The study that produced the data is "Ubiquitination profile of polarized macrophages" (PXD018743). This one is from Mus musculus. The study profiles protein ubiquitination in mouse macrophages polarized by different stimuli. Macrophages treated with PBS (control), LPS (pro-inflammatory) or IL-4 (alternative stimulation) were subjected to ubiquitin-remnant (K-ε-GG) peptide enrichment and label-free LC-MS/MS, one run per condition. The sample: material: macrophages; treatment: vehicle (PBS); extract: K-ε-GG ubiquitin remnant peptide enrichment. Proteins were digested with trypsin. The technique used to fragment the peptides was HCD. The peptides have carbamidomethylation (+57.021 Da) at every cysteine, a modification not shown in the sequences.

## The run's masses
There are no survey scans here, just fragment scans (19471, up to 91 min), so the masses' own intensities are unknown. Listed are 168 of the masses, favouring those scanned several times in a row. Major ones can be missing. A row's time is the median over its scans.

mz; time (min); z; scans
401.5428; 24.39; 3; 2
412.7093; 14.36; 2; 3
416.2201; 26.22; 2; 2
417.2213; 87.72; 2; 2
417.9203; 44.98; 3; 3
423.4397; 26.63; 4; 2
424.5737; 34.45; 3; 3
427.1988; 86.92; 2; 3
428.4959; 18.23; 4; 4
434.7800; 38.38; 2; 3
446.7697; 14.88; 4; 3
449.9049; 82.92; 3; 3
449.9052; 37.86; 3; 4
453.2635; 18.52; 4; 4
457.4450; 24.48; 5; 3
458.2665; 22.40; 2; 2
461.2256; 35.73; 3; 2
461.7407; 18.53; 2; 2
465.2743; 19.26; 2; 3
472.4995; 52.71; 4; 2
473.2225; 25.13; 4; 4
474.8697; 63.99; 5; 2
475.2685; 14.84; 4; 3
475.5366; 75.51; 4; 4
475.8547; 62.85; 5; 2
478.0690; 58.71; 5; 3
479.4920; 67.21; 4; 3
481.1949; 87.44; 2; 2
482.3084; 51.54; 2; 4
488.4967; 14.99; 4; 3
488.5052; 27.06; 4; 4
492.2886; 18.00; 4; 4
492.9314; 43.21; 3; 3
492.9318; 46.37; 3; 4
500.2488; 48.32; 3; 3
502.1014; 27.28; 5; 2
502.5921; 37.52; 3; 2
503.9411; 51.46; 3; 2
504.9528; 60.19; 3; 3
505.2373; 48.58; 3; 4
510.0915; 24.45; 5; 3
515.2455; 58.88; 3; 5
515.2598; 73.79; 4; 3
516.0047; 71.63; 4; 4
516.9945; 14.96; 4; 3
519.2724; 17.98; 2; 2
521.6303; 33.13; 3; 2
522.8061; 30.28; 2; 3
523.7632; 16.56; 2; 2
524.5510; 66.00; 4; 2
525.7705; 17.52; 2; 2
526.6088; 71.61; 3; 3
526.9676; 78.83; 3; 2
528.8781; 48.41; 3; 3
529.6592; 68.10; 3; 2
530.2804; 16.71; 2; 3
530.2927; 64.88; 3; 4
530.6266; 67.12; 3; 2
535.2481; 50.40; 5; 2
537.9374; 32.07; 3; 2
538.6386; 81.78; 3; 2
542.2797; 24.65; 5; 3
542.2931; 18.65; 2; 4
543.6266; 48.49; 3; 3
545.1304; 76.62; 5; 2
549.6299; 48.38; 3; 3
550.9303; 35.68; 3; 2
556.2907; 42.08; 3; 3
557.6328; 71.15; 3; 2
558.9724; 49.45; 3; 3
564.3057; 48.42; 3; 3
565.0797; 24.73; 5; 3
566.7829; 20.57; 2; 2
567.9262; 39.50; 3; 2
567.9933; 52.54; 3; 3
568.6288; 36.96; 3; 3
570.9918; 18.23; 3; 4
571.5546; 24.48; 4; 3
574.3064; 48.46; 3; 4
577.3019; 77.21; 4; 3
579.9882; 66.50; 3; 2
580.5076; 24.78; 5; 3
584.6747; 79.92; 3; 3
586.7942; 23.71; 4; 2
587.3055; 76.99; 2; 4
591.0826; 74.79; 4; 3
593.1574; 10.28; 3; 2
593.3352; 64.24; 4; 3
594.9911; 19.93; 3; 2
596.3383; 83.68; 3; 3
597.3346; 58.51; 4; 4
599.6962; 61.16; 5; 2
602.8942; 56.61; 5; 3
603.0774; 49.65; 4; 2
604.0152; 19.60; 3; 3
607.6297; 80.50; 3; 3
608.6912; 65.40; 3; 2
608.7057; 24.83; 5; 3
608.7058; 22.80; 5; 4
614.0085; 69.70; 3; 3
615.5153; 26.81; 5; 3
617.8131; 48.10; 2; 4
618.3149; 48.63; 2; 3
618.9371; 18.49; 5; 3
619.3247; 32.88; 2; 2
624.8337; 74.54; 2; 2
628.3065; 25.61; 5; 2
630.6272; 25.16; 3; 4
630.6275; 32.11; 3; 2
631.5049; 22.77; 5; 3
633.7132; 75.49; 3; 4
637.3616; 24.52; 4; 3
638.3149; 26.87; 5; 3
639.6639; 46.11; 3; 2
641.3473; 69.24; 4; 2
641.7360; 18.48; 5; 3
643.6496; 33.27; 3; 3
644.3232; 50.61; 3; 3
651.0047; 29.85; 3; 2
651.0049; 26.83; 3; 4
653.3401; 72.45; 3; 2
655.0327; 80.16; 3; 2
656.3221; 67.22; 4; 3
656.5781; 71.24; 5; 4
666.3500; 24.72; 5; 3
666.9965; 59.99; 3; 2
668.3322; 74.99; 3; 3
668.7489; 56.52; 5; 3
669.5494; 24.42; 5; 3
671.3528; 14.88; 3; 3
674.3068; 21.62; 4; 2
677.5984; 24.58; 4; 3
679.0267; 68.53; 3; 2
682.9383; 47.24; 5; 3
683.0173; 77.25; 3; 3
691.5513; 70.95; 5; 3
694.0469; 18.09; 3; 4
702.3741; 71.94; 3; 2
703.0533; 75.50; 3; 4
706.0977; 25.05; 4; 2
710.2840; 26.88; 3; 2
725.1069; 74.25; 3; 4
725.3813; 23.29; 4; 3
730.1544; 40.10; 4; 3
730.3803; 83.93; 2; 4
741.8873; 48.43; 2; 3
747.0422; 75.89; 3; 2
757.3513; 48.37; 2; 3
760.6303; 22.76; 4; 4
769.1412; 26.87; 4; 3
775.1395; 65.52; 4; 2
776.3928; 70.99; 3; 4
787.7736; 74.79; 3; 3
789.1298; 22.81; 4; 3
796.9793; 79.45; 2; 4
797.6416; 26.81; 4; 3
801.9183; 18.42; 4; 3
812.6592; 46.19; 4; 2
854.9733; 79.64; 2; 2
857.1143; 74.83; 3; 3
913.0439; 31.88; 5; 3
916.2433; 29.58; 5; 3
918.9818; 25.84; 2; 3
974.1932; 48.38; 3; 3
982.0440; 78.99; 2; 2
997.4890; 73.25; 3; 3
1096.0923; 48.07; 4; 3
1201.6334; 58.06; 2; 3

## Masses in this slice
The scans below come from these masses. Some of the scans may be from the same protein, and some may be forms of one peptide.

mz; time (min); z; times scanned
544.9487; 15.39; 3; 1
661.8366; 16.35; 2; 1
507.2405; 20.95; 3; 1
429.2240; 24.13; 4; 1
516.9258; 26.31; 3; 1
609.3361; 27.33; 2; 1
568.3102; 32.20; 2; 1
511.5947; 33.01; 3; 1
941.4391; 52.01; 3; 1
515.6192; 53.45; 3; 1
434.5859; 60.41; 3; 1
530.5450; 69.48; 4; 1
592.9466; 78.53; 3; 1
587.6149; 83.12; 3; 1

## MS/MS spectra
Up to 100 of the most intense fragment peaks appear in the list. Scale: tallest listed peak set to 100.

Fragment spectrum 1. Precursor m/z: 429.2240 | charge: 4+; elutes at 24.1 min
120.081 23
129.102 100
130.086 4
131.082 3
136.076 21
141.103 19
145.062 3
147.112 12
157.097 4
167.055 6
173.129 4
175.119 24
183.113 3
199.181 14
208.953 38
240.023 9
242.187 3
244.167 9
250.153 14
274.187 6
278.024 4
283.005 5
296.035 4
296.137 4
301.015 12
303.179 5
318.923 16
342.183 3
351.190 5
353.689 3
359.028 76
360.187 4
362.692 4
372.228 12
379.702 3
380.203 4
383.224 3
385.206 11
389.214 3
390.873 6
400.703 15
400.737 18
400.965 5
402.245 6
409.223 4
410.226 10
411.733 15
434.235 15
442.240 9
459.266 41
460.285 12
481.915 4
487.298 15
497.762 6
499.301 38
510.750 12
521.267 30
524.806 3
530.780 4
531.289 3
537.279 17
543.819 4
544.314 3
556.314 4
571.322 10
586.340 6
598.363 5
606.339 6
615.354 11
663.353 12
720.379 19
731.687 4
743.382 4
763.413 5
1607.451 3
Peptide call: HKNEGSVK(+114.04)GGFGQVR
Match probability: 75%
Runners-up: HK(+114.04)NEGSVKGGFGQVR (prob. 20%)
From: Dermatan-sulfate epimerase (Dse, Q8BLI4)
Labelled peaks, taking the likeliest candidate: 175.119: y1+; 274.187: y2+; 402.245: y3+; 459.266: y4+; 606.339: y5+; 663.353: y6+; 720.379: y7+; 380.203: b3+; 497.762: b8++; 442.240: y4-NH3+; 120.081: imm(F)

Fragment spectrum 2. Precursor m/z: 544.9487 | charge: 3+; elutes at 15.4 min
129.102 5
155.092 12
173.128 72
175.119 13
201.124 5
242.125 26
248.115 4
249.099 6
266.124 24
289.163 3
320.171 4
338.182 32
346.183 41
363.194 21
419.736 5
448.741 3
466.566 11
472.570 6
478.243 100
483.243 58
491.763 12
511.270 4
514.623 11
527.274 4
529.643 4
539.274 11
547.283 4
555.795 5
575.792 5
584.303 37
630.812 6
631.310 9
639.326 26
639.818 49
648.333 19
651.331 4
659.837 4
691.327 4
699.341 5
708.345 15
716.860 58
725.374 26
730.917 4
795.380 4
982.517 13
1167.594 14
Peptide call: TVHQGQSGLK(+114.04)HGNR
Match probability: 99%
Runners-up: nothing close
From: R3H domain-containing protein 2 (R3hdm2, Q80TM6)
Labelled peaks: 175.119: y1+; 289.163: y2+; 346.183: y3+; 483.243: y4+; 242.125: y4++; 725.374: y5+; 363.194: y5++; 419.736: y6++; 982.517: y8+; 491.763: y8++; 555.795: y9++; 1167.594: y10+; 584.303: y10++; 648.333: y11++; 716.860: y12++; 478.243: y12+++; 511.270: y13+++; 201.124: b2+; 338.182: b3+; 795.380: b8+; 708.345: y5-NH3+; 547.283: y9-NH3++; 639.326: y11-H2O++; 639.818: y11-NH3++; 320.171: b3-H2O+; 173.128: a2+; 539.274: p-NH3+++; 266.124: HQ internal

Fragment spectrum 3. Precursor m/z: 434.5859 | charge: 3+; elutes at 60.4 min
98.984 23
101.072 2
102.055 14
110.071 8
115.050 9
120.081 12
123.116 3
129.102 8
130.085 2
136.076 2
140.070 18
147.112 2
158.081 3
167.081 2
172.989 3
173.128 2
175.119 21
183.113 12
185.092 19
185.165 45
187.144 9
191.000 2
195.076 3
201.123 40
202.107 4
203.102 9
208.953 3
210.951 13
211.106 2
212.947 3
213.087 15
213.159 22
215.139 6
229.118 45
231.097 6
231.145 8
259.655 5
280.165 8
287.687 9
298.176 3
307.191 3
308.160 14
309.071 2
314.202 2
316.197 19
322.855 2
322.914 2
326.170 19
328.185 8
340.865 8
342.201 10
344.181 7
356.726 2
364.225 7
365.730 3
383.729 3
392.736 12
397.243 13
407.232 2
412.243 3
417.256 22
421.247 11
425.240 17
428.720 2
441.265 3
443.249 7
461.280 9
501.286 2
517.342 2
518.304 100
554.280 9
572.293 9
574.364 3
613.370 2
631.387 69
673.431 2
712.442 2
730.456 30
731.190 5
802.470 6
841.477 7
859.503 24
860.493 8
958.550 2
Peptide call: ETLVEVLTK(+114.04)R
Match probability: 99%
Runners-up: nothing close
From: Unconventional myosin-IXb (Myo9b, Q9QY06)
Labelled peaks: 175.119: y1+; 417.256: y2+; 518.304: y3+; 259.655: y3++; 631.387: y4+; 316.197: y4++; 730.456: y5+; 365.730: y5++; 859.503: y6+; 231.097: b2+; 344.181: b3+; 443.249: b4+; 572.293: b5+; 307.191: y4-H2O++; 712.442: y5-H2O+; 356.726: y5-H2O++; 421.247: y6-H2O++; 213.087: b2-H2O+; 326.170: b3-H2O+; 425.240: b4-H2O+; 554.280: b5-H2O+; 102.055: a1+; 203.102: a2+; 185.165: LV-CO internal; 187.144: TL-CO internal; 201.123: VE-CO internal; 211.106: VE-H2O internal; 213.159: LV internal; 215.139: TL internal; 229.118: VE internal; 328.185: VEV internal; 342.201: LVE internal

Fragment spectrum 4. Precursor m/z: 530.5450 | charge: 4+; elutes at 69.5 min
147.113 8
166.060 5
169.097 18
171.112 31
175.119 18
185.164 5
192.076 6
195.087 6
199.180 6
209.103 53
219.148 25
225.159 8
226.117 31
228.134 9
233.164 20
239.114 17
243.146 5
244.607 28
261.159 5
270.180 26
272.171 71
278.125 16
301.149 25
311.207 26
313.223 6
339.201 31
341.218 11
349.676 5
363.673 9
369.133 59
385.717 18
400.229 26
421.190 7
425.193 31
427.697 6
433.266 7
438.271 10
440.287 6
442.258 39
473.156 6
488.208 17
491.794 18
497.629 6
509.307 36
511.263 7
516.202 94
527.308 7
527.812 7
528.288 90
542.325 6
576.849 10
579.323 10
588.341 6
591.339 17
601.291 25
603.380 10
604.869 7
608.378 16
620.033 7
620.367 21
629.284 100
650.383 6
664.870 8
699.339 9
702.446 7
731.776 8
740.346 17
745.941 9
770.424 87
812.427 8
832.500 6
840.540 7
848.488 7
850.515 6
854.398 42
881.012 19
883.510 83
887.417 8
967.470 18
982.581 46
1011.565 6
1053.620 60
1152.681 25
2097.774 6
Peptide call: AHCFLPAGIVAVLK(+114.04)QQPR
Match probability: 99%
Runners-up: nothing close
From: Protein ecdysoneless homolog (Ecd, Q9CS74)
Labelled peaks: 175.119: y1+; 272.171: y2+; 400.229: y3+; 528.288: y4+; 770.424: y5+; 385.717: y5++; 883.510: y6+; 442.258: y6++; 982.581: y7+; 491.794: y7++; 1053.620: y8+; 527.308: y8++; 1152.681: y9+; 576.849: y9++; 745.941: y13++; 497.629: y13+++; 209.103: b2+; 369.133: b3+; 516.202: b4+; 629.284: b5+; 363.673: b6++; 854.398: b8+; 427.697: b8++; 511.263: y4-NH3+; 488.208: a4+; 601.291: a5+; 169.097: PA internal; 171.112: GI internal; 226.117: QP internal; 233.164: FL-CO internal; 261.159: FL internal; 270.180: GIV internal; 339.201: LPAG internal; 341.218: AGIV internal; 421.190: CFL internal; 438.271: PAGIV internal; 509.307: PAGIVA internal; 527.812: y8++ iso1

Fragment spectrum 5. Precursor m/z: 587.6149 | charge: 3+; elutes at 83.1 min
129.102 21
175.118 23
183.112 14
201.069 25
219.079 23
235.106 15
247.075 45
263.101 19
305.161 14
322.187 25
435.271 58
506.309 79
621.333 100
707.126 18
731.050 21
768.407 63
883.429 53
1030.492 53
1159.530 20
Peptide call: MDLK(+114.04)EFDFDALFR
Match probability: 99%
Runners-up: nothing close
From: Cyclic AMP-dependent transcription factor ATF-4 (Atf4, Q06507)
Labelled peaks: 175.118: y1+; 322.187: y2+; 435.271: y3+; 506.309: y4+; 621.333: y5+; 768.407: y6+; 883.429: y7+; 1030.492: y8+; 1159.530: y9+; 247.075: b2+; 305.161: y2-NH3+; 219.079: a2+; 235.106: FD-CO internal; 263.101: FD internal

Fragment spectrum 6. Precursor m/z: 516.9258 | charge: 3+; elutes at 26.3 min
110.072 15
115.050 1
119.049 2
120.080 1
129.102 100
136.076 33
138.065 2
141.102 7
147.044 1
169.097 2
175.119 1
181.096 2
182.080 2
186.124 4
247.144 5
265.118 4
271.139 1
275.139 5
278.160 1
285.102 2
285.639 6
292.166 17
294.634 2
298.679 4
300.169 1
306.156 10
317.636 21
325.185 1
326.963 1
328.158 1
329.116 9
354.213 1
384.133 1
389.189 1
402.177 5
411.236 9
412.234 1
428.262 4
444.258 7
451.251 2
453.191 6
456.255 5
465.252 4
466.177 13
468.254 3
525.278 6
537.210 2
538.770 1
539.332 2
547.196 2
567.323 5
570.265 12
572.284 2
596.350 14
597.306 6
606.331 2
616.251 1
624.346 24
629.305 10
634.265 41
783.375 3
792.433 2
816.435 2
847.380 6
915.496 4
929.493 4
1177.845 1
Peptide call: YKPAK(+114.04)GGVPAHM(+15.99)Y
Match probability: 99%
Runners-up: nothing close
From: Protein ecdysoneless homolog (Ecd, Q9CS74)
Labelled peaks: 182.080: y1+; 329.116: y2+; 466.177: y3+; 537.210: y4+; 634.265: y5+; 317.636: y5++; 847.380: y8+; 629.305: y11++; 292.166: b2+; 816.435: b7+; 915.496: b8+; 265.118: y2-CH4SO+; 402.177: y3-CH4SO+; 570.265: y5-CH4SO+; 285.639: y5-CH4SO++; 783.375: y8-CH4SO+; 597.306: y11-CH4SO++; 275.139: b2-NH3+; 306.156: PAH internal; 325.185: GVPA internal; 411.236: PAK(+114.04) internal; 453.191: PAHM(+15.99) internal; 456.255: K(+114.04)GGV internal; 468.254: PAK(+114.04)G internal; 525.278: PAK(+114.04)GG internal; 539.332: KPAK(+114.04) internal; 624.346: PAK(+114.04)GGV internal; 110.072: imm(H); 136.076: imm(Y)

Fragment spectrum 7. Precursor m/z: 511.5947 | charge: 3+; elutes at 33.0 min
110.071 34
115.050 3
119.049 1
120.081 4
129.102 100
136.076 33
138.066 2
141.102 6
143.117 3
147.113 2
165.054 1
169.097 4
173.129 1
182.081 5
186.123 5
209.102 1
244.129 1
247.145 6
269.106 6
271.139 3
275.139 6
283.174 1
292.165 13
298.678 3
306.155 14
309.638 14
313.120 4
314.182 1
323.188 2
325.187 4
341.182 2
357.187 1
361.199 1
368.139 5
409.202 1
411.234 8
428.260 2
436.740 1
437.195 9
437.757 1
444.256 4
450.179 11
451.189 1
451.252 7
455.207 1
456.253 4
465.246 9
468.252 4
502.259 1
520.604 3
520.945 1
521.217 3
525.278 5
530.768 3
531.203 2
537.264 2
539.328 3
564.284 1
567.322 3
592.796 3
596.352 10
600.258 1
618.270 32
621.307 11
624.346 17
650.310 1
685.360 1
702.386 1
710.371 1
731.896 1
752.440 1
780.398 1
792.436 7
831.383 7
Against scan 6, this peptide measures about 15.99 Da lighter. Recurring here: that scan's b2+ and y1+. Moved by the same mass, divided by the ion's charge: scan 6's y2+ to 313.120, y3+ to 450.179, y4+ to 521.217, y5+ to 618.270, y5++ to 309.638.
Peptide call: YKPAK(+114.04)GGVPAHMY
Match probability: 99%
Runners-up: nothing close
From: Protein ecdysoneless homolog (Ecd, Q9CS74)
Labelled peaks: 182.081: y1+; 313.120: y2+; 450.179: y3+; 521.217: y4+; 618.270: y5+; 309.638: y5++; 831.383: y8+; 537.264: y9++; 621.307: y11++; 685.360: y12++; 292.165: b2+; 702.386: b5+; 275.139: b2-NH3+; 306.155: PAH internal; 325.187: GVPA internal; 357.187: K(+114.04)GG internal; 411.234: PAK(+114.04) internal; 437.195: PAHM internal; 456.253: K(+114.04)GGV internal; 468.252: PAK(+114.04)G internal; 525.278: PAK(+114.04)GG internal; 539.328: KPAK(+114.04) internal; 624.346: PAK(+114.04)GGV internal; 110.071: imm(H); 136.076: imm(Y)

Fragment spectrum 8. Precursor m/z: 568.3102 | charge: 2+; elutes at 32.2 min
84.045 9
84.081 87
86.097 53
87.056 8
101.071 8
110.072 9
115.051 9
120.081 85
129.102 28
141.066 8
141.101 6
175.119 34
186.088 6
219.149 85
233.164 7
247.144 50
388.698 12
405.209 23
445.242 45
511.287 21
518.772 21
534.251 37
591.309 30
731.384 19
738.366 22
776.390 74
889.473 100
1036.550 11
Peptide call: VFLK(+114.04)ETER
Match probability: 99%
Runners-up: nothing close
From: Unconventional myosin-IXb (Myo9b, Q9QY06)
Labelled peaks: 175.119: y1+; 405.209: y3+; 534.251: y4+; 776.390: y5+; 388.698: y5++; 889.473: y6+; 445.242: y6++; 1036.550: y7+; 518.772: y7++; 247.144: b2+; 219.149: a2+; 84.045: imm(E-H2O); 86.097: imm(L/I); 120.081: imm(F)

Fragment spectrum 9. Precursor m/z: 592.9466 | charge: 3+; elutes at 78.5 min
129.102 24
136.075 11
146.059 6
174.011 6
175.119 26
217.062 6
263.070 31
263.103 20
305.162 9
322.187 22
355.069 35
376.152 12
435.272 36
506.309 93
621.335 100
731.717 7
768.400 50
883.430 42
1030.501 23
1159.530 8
Against scan 5, the neutral mass is about 16.00 Da heavier. Recurring here: scan 5's y2+, y3+, y4+, y5+, y6+, y7+, y8+ and y9+. Shifted by that mass: that scan's b2+ to 263.070.
Peptide call: M(+15.99)DLK(+114.04)EFDFDALFR
Match probability: 99%
Runners-up: nothing close
From: Cyclic AMP-dependent transcription factor ATF-4 (Atf4, Q06507)
Labelled peaks: 175.119: y1+; 322.187: y2+; 435.272: y3+; 506.309: y4+; 621.335: y5+; 768.400: y6+; 883.430: y7+; 1030.501: y8+; 1159.530: y9+; 263.070: b2+; 376.152: b3+; 305.162: y2-NH3+; 263.103: FD internal

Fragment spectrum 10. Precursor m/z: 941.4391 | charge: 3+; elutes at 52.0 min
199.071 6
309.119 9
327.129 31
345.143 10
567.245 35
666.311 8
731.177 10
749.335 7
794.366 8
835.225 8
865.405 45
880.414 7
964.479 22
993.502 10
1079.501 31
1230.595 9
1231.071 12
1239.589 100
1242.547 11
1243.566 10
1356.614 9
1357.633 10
Peptide call: ESQPGPQK(+114.04)EELQNYDVAQVSDSMK via the M+1 peak
Match probability: 90%
Runners-up: nothing close
From: Protein ecdysoneless homolog (Ecd, Q9CS74)
Labelled peaks: 567.245: y5+; 666.311: y6+; 794.366: y7+; 865.405: y8+; 964.479: y9+; 1079.501: y10+; 1242.547: y11+; 1356.614: y12+; 345.143: b3+; 1230.595: y21-NH3++; 199.071: b2-H2O+; 327.129: b3-H2O+

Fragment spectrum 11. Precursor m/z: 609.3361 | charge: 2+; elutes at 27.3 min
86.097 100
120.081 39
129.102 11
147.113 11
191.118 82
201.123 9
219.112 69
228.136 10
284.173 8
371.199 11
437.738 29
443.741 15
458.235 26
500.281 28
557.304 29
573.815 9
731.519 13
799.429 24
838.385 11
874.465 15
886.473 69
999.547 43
Peptide call: AFISK(+114.04)VSSHK
Match probability: 99%
Runners-up: nothing close
From: Protein ecdysoneless homolog (Ecd, Q9CS74)
Labelled peaks: 147.113: y1+; 284.173: y2+; 371.199: y3+; 458.235: y4+; 557.304: y5+; 799.429: y6+; 886.473: y7+; 443.741: y7++; 999.547: y8+; 500.281: y8++; 573.815: y9++; 219.112: b2+; 129.102: y1-H2O+; 191.118: a2+; 201.123: IS internal; 86.097: imm(L/I); 120.081: imm(F)

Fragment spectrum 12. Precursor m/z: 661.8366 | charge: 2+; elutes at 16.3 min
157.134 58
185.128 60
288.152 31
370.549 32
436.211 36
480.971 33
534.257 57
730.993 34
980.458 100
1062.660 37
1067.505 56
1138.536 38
Peptide call: ALASSK(+114.04)QSSSSR
Match probability: 90%
Runners-up: nothing close
From: Activated RNA polymerase II transcriptional coactivator p15 (Sub1, P11031)
Labelled peaks: 436.211: y4+; 980.458: y8+; 1067.505: y9+; 534.257: y9++; 1138.536: y10+; 185.128: b2+; 157.134: a2+

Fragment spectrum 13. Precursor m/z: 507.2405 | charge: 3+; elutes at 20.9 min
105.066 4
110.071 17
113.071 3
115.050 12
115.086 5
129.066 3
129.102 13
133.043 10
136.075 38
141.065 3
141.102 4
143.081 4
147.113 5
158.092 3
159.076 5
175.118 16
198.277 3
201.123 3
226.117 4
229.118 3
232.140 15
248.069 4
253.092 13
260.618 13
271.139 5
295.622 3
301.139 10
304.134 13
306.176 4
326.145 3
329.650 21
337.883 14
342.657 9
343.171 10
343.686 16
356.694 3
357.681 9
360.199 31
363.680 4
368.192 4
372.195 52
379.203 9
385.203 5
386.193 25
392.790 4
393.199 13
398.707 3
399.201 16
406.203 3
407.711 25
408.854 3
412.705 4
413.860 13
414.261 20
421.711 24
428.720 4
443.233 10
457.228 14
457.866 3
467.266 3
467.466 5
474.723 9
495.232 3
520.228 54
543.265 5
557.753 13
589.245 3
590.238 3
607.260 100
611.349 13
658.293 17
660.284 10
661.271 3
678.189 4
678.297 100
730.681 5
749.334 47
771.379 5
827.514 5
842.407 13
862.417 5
Peptide call: YK(+114.04)HDLAASCQGR
Match probability: 99%
Runners-up: nothing close
From: Dermatan-sulfate epimerase (Dse, Q8BLI4)
Labelled peaks: 175.118: y1+; 232.140: y2+; 360.199: y3+; 520.228: y4+; 260.618: y4++; 607.260: y5+; 304.134: y5++; 678.297: y6+; 749.334: y7+; 862.417: y8+; 557.753: y10++; 406.203: b2+; 543.265: b3+; 658.293: b4+; 329.650: b4++; 771.379: b5+; 386.193: b5++; 842.407: b6+; 421.711: b6++; 457.228: b7++; 158.092: y1-NH3+; 343.171: y3-NH3+; 589.245: y5-H2O+; 590.238: y5-NH3+; 295.622: y5-NH3++; 660.284: y6-H2O+; 661.271: y6-NH3+; 412.705: b6-H2O++; 115.086: AA-CO internal; 141.065: AS-H2O internal; 143.081: AA internal; 159.076: AS internal; 201.123: DL-CO internal; 229.118: DL internal; 248.069: SC internal; 253.092: HD internal; 495.232: K(+114.04)HD internal; 110.071: imm(H); 133.043: imm(C(cam)); 136.075: imm(Y)

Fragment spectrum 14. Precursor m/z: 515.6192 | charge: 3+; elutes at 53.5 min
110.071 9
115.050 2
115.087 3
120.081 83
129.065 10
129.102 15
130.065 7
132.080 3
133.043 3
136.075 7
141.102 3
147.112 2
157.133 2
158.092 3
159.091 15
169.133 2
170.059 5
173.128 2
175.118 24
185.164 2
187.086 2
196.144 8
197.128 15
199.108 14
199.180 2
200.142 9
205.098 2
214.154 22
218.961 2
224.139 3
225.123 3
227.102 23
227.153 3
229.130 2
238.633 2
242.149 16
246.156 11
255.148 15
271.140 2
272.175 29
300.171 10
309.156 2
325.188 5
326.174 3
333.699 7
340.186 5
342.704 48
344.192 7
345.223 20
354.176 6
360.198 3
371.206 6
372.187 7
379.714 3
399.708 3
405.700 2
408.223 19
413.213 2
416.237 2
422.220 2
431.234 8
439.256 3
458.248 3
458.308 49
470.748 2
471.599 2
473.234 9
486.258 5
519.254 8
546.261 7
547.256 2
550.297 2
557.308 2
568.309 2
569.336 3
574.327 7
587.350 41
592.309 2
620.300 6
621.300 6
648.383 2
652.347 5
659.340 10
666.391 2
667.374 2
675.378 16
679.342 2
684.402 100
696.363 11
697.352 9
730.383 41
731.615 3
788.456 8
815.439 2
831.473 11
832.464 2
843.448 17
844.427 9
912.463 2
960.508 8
Peptide call: QITK(+114.04)EFPELVAR
Match probability: 99%
Runners-up: nothing close
From: Protein ecdysoneless homolog (Ecd, Q9CS74)
Labelled peaks: 175.118: y1+; 246.156: y2+; 345.223: y3+; 458.308: y4+; 587.350: y5+; 684.402: y6+; 342.704: y6++; 831.473: y7+; 416.237: y7++; 960.508: y8+; 652.347: y10++; 242.149: b2+; 158.092: y1-NH3+; 229.130: y2-NH3+; 569.336: y5-H2O+; 666.391: y6-H2O+; 667.374: y6-NH3+; 333.699: y6-H2O++; 224.139: b2-H2O+; 225.123: b2-NH3+; 325.188: b3-H2O+; 568.309: b4-NH3+; 696.363: b5-H2O+; 697.352: b5-NH3+; 422.220: b6-H2O++; 470.748: b7-H2O++; 214.154: a2+; 199.108: PE-CO internal; 227.102: PE internal; 340.186: PEL internal; 344.192: TK(+114.04) internal; 354.176: K(+114.04)E-H2O internal; 372.187: K(+114.04)E internal; 439.256: PELV internal; 473.234: TK(+114.04)E internal; 519.254: K(+114.04)EF internal; 620.300: TK(+114.04)EF internal; 120.081: imm(F)

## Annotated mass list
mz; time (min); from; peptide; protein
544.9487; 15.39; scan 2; TVHQGQSGLK(+114.04)HGNR; R3hdm2
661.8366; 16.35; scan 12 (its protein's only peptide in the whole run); ALASSK(+114.04)QSSSSR; Sub1 (rests on one peptide)
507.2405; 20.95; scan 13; YK(+114.04)HDLAASCQGR; Dse
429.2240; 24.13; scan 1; HKNEGSVK(+114.04)GGFGQVR (site uncertain); Dse
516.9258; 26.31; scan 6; YKPAK(+114.04)GGVPAHM(+15.99)Y; Ecd
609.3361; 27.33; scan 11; AFISK(+114.04)VSSHK; Ecd
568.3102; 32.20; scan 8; VFLK(+114.04)ETER; Myo9b
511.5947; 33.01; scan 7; YKPAK(+114.04)GGVPAHMY; Ecd
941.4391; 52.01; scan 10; ESQPGPQK(+114.04)EELQNYDVAQVSDSMK via the M+1 peak; Ecd
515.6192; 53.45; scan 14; QITK(+114.04)EFPELVAR; Ecd
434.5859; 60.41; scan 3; ETLVEVLTK(+114.04)R; Myo9b
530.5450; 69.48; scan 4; AHCFLPAGIVAVLK(+114.04)QQPR; Ecd
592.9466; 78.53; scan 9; M(+15.99)DLK(+114.04)EFDFDALFR; Atf4
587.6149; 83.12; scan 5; MDLK(+114.04)EFDFDALFR; Atf4

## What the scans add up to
- Scans 1 and 13: 2 peptides of Dermatan-sulfate epimerase (Dse, Q8BLI4). These scans cover residues 513-524 and 871-885 of its 958 residues.
- Scans 3 and 8: 2 peptides of Unconventional myosin-IXb (Myo9b, Q9QY06). These scans cover residues 447-456 and 938-945 of its 2114 residues.
- Scans 4, 6, 7, 10, 11 and 14: 5 peptides of Protein ecdysoneless homolog (Ecd, Q9CS74). These scans cover residues 64-76, 97-108, 209-226 and 435-468 of its 641 residues.